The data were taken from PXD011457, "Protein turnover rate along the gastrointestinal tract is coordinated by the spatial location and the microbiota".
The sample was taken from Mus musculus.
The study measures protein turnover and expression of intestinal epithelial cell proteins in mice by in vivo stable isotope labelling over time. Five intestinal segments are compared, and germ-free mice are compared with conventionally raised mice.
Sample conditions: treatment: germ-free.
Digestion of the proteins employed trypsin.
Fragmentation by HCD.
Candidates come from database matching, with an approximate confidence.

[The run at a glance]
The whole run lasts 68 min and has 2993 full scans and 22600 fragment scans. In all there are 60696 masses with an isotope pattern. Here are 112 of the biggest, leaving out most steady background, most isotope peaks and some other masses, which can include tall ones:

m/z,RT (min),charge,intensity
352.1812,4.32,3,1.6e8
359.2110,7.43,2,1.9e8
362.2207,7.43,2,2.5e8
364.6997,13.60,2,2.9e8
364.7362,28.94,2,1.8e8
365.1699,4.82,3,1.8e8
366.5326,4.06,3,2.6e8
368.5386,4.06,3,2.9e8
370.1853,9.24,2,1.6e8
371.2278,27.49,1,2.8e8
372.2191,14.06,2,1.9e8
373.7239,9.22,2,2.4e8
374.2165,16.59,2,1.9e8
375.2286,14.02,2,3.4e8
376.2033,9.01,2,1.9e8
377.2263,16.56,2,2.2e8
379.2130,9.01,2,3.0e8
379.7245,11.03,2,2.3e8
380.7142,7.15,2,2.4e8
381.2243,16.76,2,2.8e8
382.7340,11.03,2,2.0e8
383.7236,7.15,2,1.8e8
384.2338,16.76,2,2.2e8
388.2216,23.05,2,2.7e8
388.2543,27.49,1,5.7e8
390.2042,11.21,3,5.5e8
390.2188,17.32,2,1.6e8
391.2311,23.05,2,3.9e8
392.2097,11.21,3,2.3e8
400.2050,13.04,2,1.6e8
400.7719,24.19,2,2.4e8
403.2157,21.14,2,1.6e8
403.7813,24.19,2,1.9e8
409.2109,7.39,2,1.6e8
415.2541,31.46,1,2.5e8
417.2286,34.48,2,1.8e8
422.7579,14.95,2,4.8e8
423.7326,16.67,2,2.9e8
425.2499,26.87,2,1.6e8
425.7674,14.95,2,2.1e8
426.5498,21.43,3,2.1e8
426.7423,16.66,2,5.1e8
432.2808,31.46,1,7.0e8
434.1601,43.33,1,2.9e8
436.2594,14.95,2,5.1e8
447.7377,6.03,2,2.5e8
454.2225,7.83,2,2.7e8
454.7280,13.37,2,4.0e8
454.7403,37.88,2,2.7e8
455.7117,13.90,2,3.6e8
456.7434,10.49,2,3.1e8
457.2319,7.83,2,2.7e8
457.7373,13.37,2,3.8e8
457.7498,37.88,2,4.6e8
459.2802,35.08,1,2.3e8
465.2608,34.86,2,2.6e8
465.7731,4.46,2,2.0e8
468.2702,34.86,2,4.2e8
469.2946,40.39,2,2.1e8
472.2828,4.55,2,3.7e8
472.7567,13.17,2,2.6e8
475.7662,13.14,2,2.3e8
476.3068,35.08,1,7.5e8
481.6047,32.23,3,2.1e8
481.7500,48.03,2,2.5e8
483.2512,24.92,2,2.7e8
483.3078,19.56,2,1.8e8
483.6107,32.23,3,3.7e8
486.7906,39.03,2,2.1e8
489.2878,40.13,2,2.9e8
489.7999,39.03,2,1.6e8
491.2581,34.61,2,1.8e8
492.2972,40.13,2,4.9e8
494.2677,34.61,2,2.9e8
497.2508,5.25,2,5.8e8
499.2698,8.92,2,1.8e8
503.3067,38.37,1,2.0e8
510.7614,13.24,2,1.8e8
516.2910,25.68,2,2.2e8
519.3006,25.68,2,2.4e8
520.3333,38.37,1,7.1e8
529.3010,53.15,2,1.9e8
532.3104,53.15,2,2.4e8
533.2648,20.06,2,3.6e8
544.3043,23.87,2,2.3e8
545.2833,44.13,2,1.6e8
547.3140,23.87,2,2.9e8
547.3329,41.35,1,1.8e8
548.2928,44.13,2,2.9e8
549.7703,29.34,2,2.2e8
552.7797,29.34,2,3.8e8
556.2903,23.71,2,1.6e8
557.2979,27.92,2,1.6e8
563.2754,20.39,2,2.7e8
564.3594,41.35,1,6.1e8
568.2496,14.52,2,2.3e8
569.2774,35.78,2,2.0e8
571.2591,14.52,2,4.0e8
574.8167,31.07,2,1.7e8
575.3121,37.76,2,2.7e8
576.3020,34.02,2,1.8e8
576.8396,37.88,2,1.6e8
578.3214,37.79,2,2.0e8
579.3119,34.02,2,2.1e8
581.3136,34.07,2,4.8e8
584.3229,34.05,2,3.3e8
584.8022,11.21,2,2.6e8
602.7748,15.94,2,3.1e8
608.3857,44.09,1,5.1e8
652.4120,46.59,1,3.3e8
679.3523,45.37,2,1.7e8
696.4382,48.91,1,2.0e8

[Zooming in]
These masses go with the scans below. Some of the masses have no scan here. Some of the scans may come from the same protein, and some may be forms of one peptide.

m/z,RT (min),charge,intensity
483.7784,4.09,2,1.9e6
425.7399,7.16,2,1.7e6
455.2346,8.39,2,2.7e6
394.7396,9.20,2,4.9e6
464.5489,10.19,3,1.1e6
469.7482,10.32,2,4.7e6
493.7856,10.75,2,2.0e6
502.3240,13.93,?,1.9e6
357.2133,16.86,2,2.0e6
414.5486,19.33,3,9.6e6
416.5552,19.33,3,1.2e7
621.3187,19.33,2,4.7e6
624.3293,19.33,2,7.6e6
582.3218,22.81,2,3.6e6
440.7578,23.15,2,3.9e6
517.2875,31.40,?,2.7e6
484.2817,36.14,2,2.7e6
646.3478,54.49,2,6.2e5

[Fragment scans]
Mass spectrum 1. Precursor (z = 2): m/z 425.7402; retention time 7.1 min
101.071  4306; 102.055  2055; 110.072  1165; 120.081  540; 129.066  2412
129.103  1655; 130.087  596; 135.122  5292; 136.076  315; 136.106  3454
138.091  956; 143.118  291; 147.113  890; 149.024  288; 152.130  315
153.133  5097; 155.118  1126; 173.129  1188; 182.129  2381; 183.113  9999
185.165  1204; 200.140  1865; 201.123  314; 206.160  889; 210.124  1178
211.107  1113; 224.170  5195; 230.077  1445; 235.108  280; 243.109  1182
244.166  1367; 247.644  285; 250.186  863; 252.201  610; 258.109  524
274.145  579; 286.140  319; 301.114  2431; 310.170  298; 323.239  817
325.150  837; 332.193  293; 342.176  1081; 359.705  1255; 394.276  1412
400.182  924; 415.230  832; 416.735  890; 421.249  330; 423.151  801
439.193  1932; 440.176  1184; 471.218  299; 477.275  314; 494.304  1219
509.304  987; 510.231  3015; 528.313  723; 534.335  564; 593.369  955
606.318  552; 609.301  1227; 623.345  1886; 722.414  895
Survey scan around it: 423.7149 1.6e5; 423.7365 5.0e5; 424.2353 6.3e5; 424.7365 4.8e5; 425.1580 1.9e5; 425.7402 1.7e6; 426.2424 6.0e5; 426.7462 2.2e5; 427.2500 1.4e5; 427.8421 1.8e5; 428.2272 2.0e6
Peak labels:
y1 +K[Label:13C(6)]: 153.133
y2 +A: 224.170
y3 +V: 323.239
y4 +A: 394.276
y5 +D: 509.304
y6 +N: 623.345
y7 +V: 722.414
b3 +QVN: 342.176
y1-H2O: 135.122
y1-NH3: 136.106
y2-H2O: 206.160
y6-NH3: 606.318
b2-H2O: 210.124
b2-NH3: 211.107
b3-NH3: 325.150
b4-H2O: 439.193
b4-NH3: 440.176
b5-H2O: 510.231
b6-H2O: 609.301
a1: 101.071
a2: 200.140
p-H2O²⁺: 416.735
int ND: 230.077
int DAV: 286.140
int NDA: 301.114
int VNDA: 400.182
Leading candidate: QVNDAVAK[Label:13C(6)]
Estimated probability: 0.99
From: Succinate-semialdehyde dehydrogenase, mitochondrial (Aldh5a1, Q8BWF0)

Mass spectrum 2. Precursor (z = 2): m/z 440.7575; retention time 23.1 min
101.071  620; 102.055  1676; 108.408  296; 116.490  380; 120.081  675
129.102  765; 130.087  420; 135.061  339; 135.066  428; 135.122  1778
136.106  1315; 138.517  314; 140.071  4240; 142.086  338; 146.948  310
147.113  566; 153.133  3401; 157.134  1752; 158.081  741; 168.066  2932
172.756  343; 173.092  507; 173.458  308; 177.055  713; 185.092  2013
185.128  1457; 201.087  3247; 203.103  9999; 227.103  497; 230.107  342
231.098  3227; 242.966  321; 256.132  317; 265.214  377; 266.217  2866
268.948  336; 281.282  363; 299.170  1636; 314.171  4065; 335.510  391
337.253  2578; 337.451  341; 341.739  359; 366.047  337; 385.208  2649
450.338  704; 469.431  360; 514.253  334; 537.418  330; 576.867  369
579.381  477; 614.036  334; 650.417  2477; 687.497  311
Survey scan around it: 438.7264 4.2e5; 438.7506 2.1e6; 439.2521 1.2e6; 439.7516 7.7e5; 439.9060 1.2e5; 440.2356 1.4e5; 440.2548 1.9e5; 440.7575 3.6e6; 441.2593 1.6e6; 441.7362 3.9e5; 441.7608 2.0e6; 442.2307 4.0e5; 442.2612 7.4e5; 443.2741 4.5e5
Peak labels:
y1 +K[Label:13C(6)]: 153.133
y2 +L: 266.217
y3 +A: 337.253
y4 +I: 450.338
y5 +E: 579.381
y6 +A: 650.417
b2 +TE: 231.098
y1-H2O: 135.122
y1-NH3: 136.106
a2: 203.103
int AEI: 314.171
int AEIA: 385.208
immonium E: 102.055
Leading candidate: TEAEIALK[Label:13C(6)]
Estimated probability: 0.99
From: Plectin (Plec, Q9QXS1)

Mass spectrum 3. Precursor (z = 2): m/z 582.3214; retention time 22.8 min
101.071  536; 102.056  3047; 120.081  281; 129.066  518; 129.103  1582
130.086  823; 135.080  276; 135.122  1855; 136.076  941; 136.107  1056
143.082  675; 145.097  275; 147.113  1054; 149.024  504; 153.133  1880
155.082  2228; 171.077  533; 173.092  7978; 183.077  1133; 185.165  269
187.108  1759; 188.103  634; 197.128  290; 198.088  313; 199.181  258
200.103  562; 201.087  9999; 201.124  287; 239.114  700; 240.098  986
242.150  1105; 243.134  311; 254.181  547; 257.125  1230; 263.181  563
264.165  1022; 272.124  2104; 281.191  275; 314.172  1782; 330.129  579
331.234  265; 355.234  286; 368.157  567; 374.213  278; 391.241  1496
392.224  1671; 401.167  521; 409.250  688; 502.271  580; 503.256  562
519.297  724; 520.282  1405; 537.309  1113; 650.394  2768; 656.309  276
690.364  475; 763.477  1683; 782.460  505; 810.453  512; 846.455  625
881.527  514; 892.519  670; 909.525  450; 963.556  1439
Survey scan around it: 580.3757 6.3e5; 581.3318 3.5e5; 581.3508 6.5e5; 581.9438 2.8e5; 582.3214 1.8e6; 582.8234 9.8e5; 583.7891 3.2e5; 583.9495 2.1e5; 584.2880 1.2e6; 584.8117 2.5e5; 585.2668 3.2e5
Peak labels:
y1 +K[Label:13C(6)]: 153.133
y2 +Q: 281.191
y3 +Q: 409.250
y4 +Q: 537.309
y5 +L: 650.394
y6 +L: 763.477
y7 +E: 892.519
y8 +A: 963.556
b2 +AE: 201.087
b3 +A: 272.124
b4 +E: 401.167
y1-H2O: 135.122
y1-NH3: 136.107
y2-H2O: 263.181
y2-NH3: 264.165
y3-H2O: 391.241
y3-NH3: 392.224
y4-H2O: 519.297
y4-NH3: 520.282
b2-H2O: 183.077
a2: 173.092
int LQ: 242.150
int EL: 243.134
int QQ: 257.125
int AEL: 314.172
int EAE: 330.129
int LLQ: 355.234
immonium Q: 101.071
immonium E: 102.056
Leading candidate: AEAELLQQQK[Label:13C(6)]
Estimated probability: 0.99
From: Plectin (Plec, Q9QXS1)

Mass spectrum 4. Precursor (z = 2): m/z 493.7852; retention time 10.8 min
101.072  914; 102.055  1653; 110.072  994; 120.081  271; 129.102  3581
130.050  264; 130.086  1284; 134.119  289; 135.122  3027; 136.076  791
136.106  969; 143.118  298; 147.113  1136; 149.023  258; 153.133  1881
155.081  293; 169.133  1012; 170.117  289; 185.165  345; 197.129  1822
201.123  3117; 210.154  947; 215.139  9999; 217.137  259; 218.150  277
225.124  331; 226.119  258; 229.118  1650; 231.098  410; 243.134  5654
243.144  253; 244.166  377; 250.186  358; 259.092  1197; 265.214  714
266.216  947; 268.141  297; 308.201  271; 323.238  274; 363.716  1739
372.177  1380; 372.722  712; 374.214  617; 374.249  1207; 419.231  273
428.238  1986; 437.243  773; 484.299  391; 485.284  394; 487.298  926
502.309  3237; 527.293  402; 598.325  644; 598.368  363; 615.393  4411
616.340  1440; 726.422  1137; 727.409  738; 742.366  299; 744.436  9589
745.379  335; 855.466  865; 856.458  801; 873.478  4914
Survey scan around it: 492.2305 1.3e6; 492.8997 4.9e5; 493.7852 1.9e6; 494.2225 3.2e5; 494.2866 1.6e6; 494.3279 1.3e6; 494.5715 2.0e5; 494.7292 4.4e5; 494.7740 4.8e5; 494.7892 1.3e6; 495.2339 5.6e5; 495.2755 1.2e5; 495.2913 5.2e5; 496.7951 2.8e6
Peak labels:
y1 +K: 147.113
y2 +A: 218.150
y3 +R: 374.249
y4 +Q: 502.309
y5 +I: 615.393
y5²⁺: 308.201
y6 +E: 744.436
y6²⁺: 372.722
y7 +E: 873.478
y7²⁺: 437.243
b2 +LE: 243.134
b3 +E: 372.177
y1-H2O: 129.102
y1-NH3: 130.086
y2-NH3: 201.123
y4-H2O: 484.299
y4-NH3: 485.284
y4-NH3²⁺: 243.144
y5-NH3: 598.368
y6-H2O: 726.422
y6-NH3: 727.409
y6-H2O²⁺: 363.716
y7-H2O: 855.466
y7-NH3: 856.458
y7-H2O²⁺: 428.238
b2-H2O: 225.124
a2: 215.139
int EE-CO: 231.098
int EE: 259.092
int EIQR: 527.293
immonium Q: 101.072
immonium E: 102.055
Leading candidate: LEEIQRAK
Estimated probability: 0.99
From: Espin (Espn, Q9ET47)

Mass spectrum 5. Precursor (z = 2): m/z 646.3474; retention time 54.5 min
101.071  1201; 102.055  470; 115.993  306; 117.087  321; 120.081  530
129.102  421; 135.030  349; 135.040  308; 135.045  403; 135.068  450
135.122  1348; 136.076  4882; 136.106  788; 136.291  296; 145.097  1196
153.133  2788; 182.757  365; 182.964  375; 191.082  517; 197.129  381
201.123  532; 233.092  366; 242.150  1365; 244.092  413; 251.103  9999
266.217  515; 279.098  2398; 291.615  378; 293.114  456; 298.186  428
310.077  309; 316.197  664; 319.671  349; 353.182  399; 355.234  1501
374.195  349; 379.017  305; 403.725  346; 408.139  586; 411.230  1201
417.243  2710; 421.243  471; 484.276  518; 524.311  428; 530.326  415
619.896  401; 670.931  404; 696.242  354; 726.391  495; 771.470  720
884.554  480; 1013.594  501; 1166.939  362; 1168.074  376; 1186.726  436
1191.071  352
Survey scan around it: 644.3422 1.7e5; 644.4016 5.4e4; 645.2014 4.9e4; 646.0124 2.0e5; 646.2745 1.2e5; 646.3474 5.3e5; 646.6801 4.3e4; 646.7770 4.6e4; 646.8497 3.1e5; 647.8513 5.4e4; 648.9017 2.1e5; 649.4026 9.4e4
Peak labels:
y1 +K[Label:13C(6)]: 153.133
y2 +Y: 316.197
y3 +T: 417.243
y4 +I: 530.326
y6 +QL: 771.470
y7 +L: 884.554
y8 +E: 1013.594
b2 +DY: 279.098
b3 +E: 408.139
y1-H2O: 135.122
y1-NH3: 136.106
y2-H2O: 298.186
a2: 251.103
int LQ: 242.150
int YE: 293.114
int LQL: 355.234
int ELQL: 484.276
immonium Q: 101.071
immonium E: 102.055
immonium Y: 136.076
Leading candidate: DYELQLITYK[Label:13C(6)]
Estimated probability: 0.99
From: Plectin (Plec, Q9QXS1)

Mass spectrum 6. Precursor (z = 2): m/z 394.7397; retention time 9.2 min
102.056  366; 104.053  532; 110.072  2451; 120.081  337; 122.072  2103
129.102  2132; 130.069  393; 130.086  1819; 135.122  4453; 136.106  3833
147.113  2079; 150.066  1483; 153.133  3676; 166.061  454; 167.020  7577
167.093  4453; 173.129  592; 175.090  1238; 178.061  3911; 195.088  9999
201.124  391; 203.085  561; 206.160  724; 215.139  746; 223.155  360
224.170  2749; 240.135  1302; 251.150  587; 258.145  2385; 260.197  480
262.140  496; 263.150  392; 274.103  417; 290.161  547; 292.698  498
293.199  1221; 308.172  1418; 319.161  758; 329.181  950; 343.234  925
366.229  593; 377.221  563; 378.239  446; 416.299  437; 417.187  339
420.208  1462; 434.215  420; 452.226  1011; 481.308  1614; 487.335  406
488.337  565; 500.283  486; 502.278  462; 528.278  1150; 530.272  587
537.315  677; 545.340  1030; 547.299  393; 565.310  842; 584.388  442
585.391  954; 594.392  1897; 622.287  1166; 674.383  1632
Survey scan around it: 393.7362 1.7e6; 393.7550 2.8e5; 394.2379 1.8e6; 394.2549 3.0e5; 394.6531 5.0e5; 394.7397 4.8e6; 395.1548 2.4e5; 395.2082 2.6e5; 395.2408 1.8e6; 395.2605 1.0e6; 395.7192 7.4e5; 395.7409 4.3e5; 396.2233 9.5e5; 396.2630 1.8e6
Peak labels:
y1 +K[Label:13C(6)]: 153.133
y2 +A: 224.170
y5 +SGL: 481.308
y6 +L: 594.392
y7²⁺ +H: 366.229
b2 +GH: 195.088
b3 +L: 308.172
b5 +SG: 452.226
b6 +L: 565.310
y1-H2O: 135.122
y1-NH3: 136.106
y2-H2O: 206.160
b3-H2O: 290.161
b5-H2O: 434.215
b6-H2O: 547.299
a2: 167.093
a6: 537.315
int LSG-H2O: 240.135
int LSG: 258.145
int SGLA: 329.181
immonium H: 110.072
Leading candidate: GHLSGLAK[Label:13C(6)]
Estimated probability: 0.99
From: Plectin (Plec, Q9QXS1)

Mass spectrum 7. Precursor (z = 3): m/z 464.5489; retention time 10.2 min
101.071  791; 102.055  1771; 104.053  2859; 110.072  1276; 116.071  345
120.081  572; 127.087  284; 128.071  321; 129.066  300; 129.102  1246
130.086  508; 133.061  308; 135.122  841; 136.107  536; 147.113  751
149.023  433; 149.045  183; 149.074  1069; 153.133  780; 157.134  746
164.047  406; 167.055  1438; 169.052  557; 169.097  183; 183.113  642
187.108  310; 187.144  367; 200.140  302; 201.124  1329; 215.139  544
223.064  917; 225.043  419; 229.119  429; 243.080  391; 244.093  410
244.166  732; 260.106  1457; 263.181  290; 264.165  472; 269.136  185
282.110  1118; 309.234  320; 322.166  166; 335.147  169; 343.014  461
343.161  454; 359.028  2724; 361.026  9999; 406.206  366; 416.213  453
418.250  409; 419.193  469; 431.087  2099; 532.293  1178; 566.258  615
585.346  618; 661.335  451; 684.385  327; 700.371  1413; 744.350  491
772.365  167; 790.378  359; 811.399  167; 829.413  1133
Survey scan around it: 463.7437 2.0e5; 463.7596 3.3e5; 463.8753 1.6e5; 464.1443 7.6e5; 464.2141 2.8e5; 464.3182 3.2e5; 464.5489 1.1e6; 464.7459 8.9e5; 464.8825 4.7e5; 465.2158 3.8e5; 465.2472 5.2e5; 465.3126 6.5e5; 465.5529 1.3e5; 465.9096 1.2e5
Peak labels:
y1 +K[Label:13C(6)]: 153.133
y3 +HQ: 418.250
y5 +GG: 532.293
y6 +E: 661.335
y7 +E: 790.378
b2 +MQ: 260.106
y1-H2O: 135.122
y1-NH3: 136.107
y2-H2O: 263.181
y2-NH3: 264.165
y6-H2O²⁺: 322.166
y7-H2O: 772.365
b2-NH3: 243.080
immonium Q: 101.071
immonium E: 102.055
immonium M: 104.053
immonium H: 110.072
Leading candidate: MQVDQEEGGHQK[Label:13C(6)]
Estimated probability: 0.95
From: Heat shock 70 kDa protein 4L (Hspa4l, P48722)

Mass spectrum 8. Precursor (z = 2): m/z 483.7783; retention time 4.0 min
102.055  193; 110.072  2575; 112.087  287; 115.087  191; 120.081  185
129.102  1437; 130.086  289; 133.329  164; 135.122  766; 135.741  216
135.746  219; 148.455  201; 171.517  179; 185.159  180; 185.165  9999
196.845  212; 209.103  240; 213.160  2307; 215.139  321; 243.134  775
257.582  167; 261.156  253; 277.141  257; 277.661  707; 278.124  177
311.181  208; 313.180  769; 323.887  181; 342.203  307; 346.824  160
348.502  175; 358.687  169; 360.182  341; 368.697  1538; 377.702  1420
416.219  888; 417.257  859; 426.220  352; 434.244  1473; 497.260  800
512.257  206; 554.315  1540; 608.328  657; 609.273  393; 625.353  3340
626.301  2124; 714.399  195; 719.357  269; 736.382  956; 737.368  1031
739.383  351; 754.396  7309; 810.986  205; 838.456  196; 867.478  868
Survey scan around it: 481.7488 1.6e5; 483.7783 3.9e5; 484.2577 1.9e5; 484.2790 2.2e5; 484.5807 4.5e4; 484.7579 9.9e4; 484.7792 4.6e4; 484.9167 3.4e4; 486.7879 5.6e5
Peak labels:
y2 +NK: 261.156
y3 +R: 417.257
y4 +H: 554.315
y4²⁺: 277.661
y5 +A: 625.353
y5²⁺: 313.180
y6 +E: 754.396
y6²⁺: 377.702
y7 +I: 867.478
y7²⁺: 434.244
b2 +VI: 213.160
b3 +E: 342.203
y1-H2O: 129.102
y1-NH3: 130.086
y5-NH3: 608.328
y6-H2O: 736.382
y6-NH3: 737.368
y6-H2O²⁺: 368.697
a2: 185.165
int AH: 209.103
int IE-CO: 215.139
int IE: 243.134
immonium E: 102.055
immonium H: 110.072
immonium R-NH3: 112.087
Leading candidate: VIEAHRNK
Estimated probability: 0.99
From: Heat shock 70 kDa protein 4L (Hspa4l, P48722)

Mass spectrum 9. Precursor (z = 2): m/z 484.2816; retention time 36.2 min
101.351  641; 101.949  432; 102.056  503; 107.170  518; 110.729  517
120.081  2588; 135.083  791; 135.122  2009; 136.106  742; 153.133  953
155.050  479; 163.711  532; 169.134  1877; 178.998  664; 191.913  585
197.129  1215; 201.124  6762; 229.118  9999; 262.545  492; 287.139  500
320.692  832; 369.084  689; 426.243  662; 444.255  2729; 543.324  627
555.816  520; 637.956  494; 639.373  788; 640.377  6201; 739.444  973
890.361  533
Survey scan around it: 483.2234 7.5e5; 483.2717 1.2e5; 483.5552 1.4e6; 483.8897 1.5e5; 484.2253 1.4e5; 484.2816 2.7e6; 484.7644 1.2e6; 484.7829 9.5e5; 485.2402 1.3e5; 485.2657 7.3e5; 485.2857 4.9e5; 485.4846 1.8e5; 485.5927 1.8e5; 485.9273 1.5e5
Peak labels:
y1 +K[Label:13C(6)]: 153.133
y4 +GSF: 444.255
y5 +V: 543.324
y6 +P: 640.377
y6²⁺: 320.692
y7 +V: 739.444
b2 +VE: 229.118
y1-H2O: 135.122
y1-NH3: 136.106
y4-H2O: 426.243
a2: 201.124
int VP-CO: 169.134
int VP: 197.129
immonium E: 102.056
immonium F: 120.081
Leading candidate: VEVPVGSFK[Label:13C(6)]
Estimated probability: 0.99
From: Plectin (Plec, Q9QXS1)

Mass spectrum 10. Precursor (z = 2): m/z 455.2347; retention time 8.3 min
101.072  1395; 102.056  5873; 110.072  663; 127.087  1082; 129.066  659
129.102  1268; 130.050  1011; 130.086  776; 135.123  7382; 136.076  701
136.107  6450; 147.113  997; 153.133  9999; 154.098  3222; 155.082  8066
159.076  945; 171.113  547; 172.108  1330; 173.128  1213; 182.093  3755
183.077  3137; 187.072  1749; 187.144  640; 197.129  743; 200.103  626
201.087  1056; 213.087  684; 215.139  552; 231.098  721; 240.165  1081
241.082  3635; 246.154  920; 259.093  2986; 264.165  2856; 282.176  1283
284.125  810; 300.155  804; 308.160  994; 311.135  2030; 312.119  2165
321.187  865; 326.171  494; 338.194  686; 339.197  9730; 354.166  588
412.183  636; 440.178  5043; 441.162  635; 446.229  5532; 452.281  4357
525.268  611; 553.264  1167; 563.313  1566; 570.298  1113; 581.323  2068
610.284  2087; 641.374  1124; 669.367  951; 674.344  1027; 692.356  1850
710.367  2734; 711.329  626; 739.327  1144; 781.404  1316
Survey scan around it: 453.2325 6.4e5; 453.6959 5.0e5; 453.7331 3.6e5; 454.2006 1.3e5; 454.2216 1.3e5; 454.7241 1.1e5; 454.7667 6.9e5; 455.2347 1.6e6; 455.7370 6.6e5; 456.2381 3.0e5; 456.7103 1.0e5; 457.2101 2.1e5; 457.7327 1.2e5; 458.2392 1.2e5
Peak labels:
y1 +K[Label:13C(6)]: 153.133
y2 +E: 282.176
y3 +G: 339.197
y4 +I: 452.281
y5 +E: 581.323
y6 +E: 710.367
y7 +A: 781.404
b2 +QA: 200.103
y1-H2O: 135.123
y1-NH3: 136.107
y2-H2O: 264.165
y3-H2O: 321.187
y5-H2O: 563.313
y6-H2O: 692.356
b2-H2O: 182.093
b2-NH3: 183.077
b3-H2O: 311.135
b3-NH3: 312.119
b4-H2O: 440.178
b4-NH3: 441.162
b5-H2O: 553.264
b6-H2O: 610.284
b7-H2O: 739.327
a1: 101.072
a2: 172.108
p-H2O²⁺: 446.229
int GE-CO: 159.076
int IG: 171.113
int GE: 187.072
int AE: 201.087
int EE-CO: 231.098
int EE-H2O: 241.082
int EE: 259.093
int EIG: 300.155
immonium E: 102.056
Leading candidate: QAEEIGEK[Label:13C(6)]
Estimated probability: 0.99
From: Plectin (Plec, Q9QXS1)

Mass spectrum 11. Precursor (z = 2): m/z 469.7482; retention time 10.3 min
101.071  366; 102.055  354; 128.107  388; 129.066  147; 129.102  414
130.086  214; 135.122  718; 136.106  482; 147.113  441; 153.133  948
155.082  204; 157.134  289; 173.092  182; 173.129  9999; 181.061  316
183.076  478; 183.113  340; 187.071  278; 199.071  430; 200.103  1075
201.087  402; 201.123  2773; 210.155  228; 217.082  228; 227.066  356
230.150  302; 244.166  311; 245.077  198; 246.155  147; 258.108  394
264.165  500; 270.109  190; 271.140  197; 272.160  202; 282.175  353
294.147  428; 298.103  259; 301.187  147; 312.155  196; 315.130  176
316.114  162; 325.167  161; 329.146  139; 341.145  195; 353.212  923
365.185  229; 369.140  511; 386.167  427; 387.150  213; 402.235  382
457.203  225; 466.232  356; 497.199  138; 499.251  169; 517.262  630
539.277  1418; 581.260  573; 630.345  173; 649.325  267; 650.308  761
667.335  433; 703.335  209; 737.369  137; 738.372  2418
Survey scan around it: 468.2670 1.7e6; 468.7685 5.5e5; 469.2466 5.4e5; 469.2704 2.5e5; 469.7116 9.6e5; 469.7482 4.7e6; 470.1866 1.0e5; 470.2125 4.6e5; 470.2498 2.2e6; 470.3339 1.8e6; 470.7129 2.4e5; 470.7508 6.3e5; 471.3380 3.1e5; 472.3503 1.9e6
Peak labels:
y1 +K[Label:13C(6)]: 153.133
y2 +E: 282.175
y3 +A: 353.212
y5 +AD: 539.277
y6 +Q: 667.335
y7 +A: 738.372
b2 +SL: 201.123
b3 +A: 272.160
y1-H2O: 135.122
y1-NH3: 136.106
y2-H2O: 264.165
y6-H2O: 649.325
y6-NH3: 650.308
y6-H2O²⁺: 325.167
b2-H2O: 183.113
a2: 173.129
a3: 244.166
int AE-CO: 173.092
int AE-H2O: 183.076
int AD: 187.071
int AQ: 200.103
int AE: 201.087
int ADA: 258.108
int AQA: 271.140
int DAE-H2O: 298.103
int QAD: 315.130
int DAE: 316.114
int AQAD: 386.167
int ADAE: 387.150
immonium Q: 101.071
immonium E: 102.055
Leading candidate: SLAQADAEK[Label:13C(6)]
Estimated probability: 0.99
From: Plectin (Plec, Q9QXS1)

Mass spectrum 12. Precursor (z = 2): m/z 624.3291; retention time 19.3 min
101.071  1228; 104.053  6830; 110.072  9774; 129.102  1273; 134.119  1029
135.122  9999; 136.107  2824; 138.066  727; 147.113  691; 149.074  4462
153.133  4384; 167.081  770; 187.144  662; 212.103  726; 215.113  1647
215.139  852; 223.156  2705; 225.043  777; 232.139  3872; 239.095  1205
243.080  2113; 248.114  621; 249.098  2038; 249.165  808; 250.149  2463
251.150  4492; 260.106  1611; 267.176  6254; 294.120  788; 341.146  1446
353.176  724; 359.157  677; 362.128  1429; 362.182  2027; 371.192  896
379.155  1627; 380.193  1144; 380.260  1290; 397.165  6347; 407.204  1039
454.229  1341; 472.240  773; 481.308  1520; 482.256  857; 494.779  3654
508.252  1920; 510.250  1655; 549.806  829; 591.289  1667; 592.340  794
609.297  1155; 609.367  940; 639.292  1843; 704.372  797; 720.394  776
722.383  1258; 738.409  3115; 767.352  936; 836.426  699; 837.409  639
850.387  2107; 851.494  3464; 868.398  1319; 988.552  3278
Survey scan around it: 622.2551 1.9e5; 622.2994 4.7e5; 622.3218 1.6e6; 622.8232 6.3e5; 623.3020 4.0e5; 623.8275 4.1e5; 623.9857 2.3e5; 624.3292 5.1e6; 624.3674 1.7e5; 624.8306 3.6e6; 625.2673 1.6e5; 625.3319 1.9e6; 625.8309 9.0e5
Peak labels:
y1 +K[Label:13C(6)]: 153.133
y2 +N: 267.176
y3 +L: 380.260
y4 +T: 481.308
y5 +Q: 609.367
y6 +E: 738.409
y7 +L: 851.494
y8 +H: 988.552
y8²⁺: 494.779
b2 +MQ: 260.106
b3 +H: 397.165
b4 +L: 510.250
b5 +E: 639.292
b6 +Q: 767.352
b7 +T: 868.398
y1-H2O: 135.122
y1-NH3: 136.107
y2-H2O: 249.165
y2-NH3: 250.149
y5-NH3: 592.340
y6-H2O: 720.394
y9-H2O²⁺: 549.806
b2-NH3: 243.080
b3-H2O: 379.155
b7-H2O: 850.387
a4: 482.256
int TL-CO: 187.144
int TL: 215.139
int HL-CO: 223.156
int HL: 251.150
int EQT-H2O: 341.146
int EQT: 359.157
int HLE-H2O: 362.182
int LEQ: 371.192
int HLE: 380.193
int LEQT: 472.240
int QHLE: 508.252
immonium Q: 101.071
immonium M: 104.053
immonium H: 110.072
Leading candidate: MQHLEQTLNK[Label:13C(6)]
Estimated probability: 0.99
From: Alpha-1-antitrypsin 1-2 (Serpina1b, P22599) (or a close relative)

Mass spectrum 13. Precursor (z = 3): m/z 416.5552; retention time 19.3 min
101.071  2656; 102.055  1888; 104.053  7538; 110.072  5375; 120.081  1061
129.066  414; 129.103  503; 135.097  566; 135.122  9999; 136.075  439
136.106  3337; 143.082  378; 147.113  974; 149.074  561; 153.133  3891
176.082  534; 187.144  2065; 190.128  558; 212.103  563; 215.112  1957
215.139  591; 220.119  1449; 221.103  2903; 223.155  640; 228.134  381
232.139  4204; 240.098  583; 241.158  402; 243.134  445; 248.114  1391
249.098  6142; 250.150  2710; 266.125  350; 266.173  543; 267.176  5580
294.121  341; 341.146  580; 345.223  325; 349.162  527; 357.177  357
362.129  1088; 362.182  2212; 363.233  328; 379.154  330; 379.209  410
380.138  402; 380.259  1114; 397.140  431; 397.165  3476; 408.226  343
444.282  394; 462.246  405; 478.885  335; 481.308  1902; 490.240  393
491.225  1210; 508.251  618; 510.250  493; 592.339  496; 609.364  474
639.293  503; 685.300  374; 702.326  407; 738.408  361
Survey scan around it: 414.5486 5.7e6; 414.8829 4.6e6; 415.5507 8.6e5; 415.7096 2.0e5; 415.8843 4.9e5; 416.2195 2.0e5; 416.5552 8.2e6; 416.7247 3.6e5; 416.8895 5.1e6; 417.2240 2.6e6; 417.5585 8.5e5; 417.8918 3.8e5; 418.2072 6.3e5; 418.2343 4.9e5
Same neutral mass as scan 12, at another charge and at about the same time. The peaks in common include that scan's b4, b5, y1, y2, y3, y4, y5 and y6.
Peak labels:
y1 +K[Label:13C(6)]: 153.133
y2 +N: 267.176
y3 +L: 380.259
y4 +T: 481.308
y4²⁺: 241.158
y5 +Q: 609.364
y6 +E: 738.408
b3 +MQH: 397.165
b4 +L: 510.250
b5 +E: 639.293
y1-H2O: 135.122
y1-NH3: 136.106
y2-NH3: 250.150
y3-NH3: 363.233
y5-NH3: 592.339
b3-H2O: 379.154
b3-NH3: 380.138
int TL-CO: 187.144
int TL: 215.139
int LN: 228.134
int LE: 243.134
int QH: 266.125
int QHL: 379.209
int QHLE: 508.251
immonium Q: 101.071
immonium E: 102.055
immonium M: 104.053
immonium H: 110.072
Leading candidate: MQHLEQTLNK[Label:13C(6)]
Estimated probability: 0.99
From: Alpha-1-antitrypsin 1-2 (Serpina1b, P22599) (or a close relative)

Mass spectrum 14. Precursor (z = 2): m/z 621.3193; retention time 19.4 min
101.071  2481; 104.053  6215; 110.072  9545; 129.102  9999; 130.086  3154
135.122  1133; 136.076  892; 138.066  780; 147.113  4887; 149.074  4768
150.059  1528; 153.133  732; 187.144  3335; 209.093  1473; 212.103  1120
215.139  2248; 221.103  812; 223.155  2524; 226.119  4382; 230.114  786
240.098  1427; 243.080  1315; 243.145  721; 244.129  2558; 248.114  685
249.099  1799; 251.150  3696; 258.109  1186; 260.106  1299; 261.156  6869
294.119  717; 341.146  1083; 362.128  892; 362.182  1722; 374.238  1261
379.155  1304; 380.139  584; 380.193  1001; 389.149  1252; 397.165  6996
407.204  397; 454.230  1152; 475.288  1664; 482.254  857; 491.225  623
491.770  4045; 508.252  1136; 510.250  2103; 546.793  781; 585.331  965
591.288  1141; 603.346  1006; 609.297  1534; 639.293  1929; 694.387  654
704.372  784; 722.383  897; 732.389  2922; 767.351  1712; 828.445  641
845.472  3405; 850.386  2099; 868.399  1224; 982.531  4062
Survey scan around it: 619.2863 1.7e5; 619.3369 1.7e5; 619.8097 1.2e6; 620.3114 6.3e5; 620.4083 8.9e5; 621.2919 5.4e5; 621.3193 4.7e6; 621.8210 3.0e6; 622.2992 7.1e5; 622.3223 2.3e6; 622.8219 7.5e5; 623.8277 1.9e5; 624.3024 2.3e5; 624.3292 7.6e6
Relative to scan 12, the neutral mass is about 6.02 Da lighter. Recurring here: that scan's b2, b3, b4, b5, b6 and b7. Moved by the same mass: scan 12's y1 to 147.113, y2 to 261.156, y3 to 374.238, y4 to 475.288, y5 to 603.346.
Peak labels:
y1 +K: 147.113
y2 +N: 261.156
y3 +L: 374.238
y4 +T: 475.288
y5 +Q: 603.346
y6 +E: 732.389
y7 +L: 845.472
y8 +H: 982.531
y8²⁺: 491.770
b2 +MQ: 260.106
b3 +H: 397.165
b4 +L: 510.250
b5 +E: 639.293
b6 +Q: 767.351
b7 +T: 868.399
y1-H2O: 129.102
y1-NH3: 130.086
y2-H2O: 243.145
y2-NH3: 244.129
y5-H2O: 585.331
y7-NH3: 828.445
y9-H2O²⁺: 546.793
b2-NH3: 243.080
b3-H2O: 379.155
b3-NH3: 380.139
b7-H2O: 850.386
a4: 482.254
int TL-CO: 187.144
int QT-H2O: 212.103
int TL: 215.139
int HL-CO: 223.155
int QT: 230.114
int EQ-H2O: 240.098
int HL: 251.150
int EQ: 258.109
int HLE-H2O: 362.182
int HLE: 380.193
int QHLE: 508.252
immonium Q: 101.071
immonium M: 104.053
immonium H: 110.072
Leading candidate: MQHLEQTLNK
Estimated probability: 0.99
From: Alpha-1-antitrypsin 1-2 (Serpina1b, P22599) (or a close relative)

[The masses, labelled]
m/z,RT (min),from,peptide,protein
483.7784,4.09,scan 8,VIEAHRNK,Hspa4l
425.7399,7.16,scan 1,QVNDAVAK[Label:13C(6)],Aldh5a1
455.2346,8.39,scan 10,QAEEIGEK[Label:13C(6)],Plec
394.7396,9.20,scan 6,GHLSGLAK[Label:13C(6)],Plec
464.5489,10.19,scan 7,MQVDQEEGGHQK[Label:13C(6)],Hspa4l
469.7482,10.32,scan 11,SLAQADAEK[Label:13C(6)],Plec
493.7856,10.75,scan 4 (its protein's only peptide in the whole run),LEEIQRAK,Espn (rests on one peptide)
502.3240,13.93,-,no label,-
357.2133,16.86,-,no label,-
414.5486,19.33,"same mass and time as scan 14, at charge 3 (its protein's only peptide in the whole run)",MQHLEQTLNK,Serpina1b (or a close relative) (rests on one peptide)
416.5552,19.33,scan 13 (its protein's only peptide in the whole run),MQHLEQTLNK[Label:13C(6)],Serpina1b (or a close relative) (rests on one peptide)
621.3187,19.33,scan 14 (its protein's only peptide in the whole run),MQHLEQTLNK,Serpina1b (or a close relative) (rests on one peptide)
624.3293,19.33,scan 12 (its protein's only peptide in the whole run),MQHLEQTLNK[Label:13C(6)],Serpina1b (or a close relative) (rests on one peptide)
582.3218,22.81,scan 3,AEAELLQQQK[Label:13C(6)],Plec
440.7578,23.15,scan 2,TEAEIALK[Label:13C(6)],Plec
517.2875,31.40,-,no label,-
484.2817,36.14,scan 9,VEVPVGSFK[Label:13C(6)],Plec
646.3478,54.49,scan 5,DYELQLITYK[Label:13C(6)],Plec

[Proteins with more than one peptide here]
- Scans 2, 3, 5, 6, 9, 10 and 11: 7 peptides of Plectin (Plec, Q9QXS1). These scans cover residues 924-931, 1426-1435, 1801-1809, 1995-2002, 2472-2481, 2554-2561 and 3383-3391 of its 4691 residues.
- Scans 7 and 8: 2 peptides of Heat shock 70 kDa protein 4L (Hspa4l, P48722). These scans cover residues 528-539 and 715-722 of its 838 residues.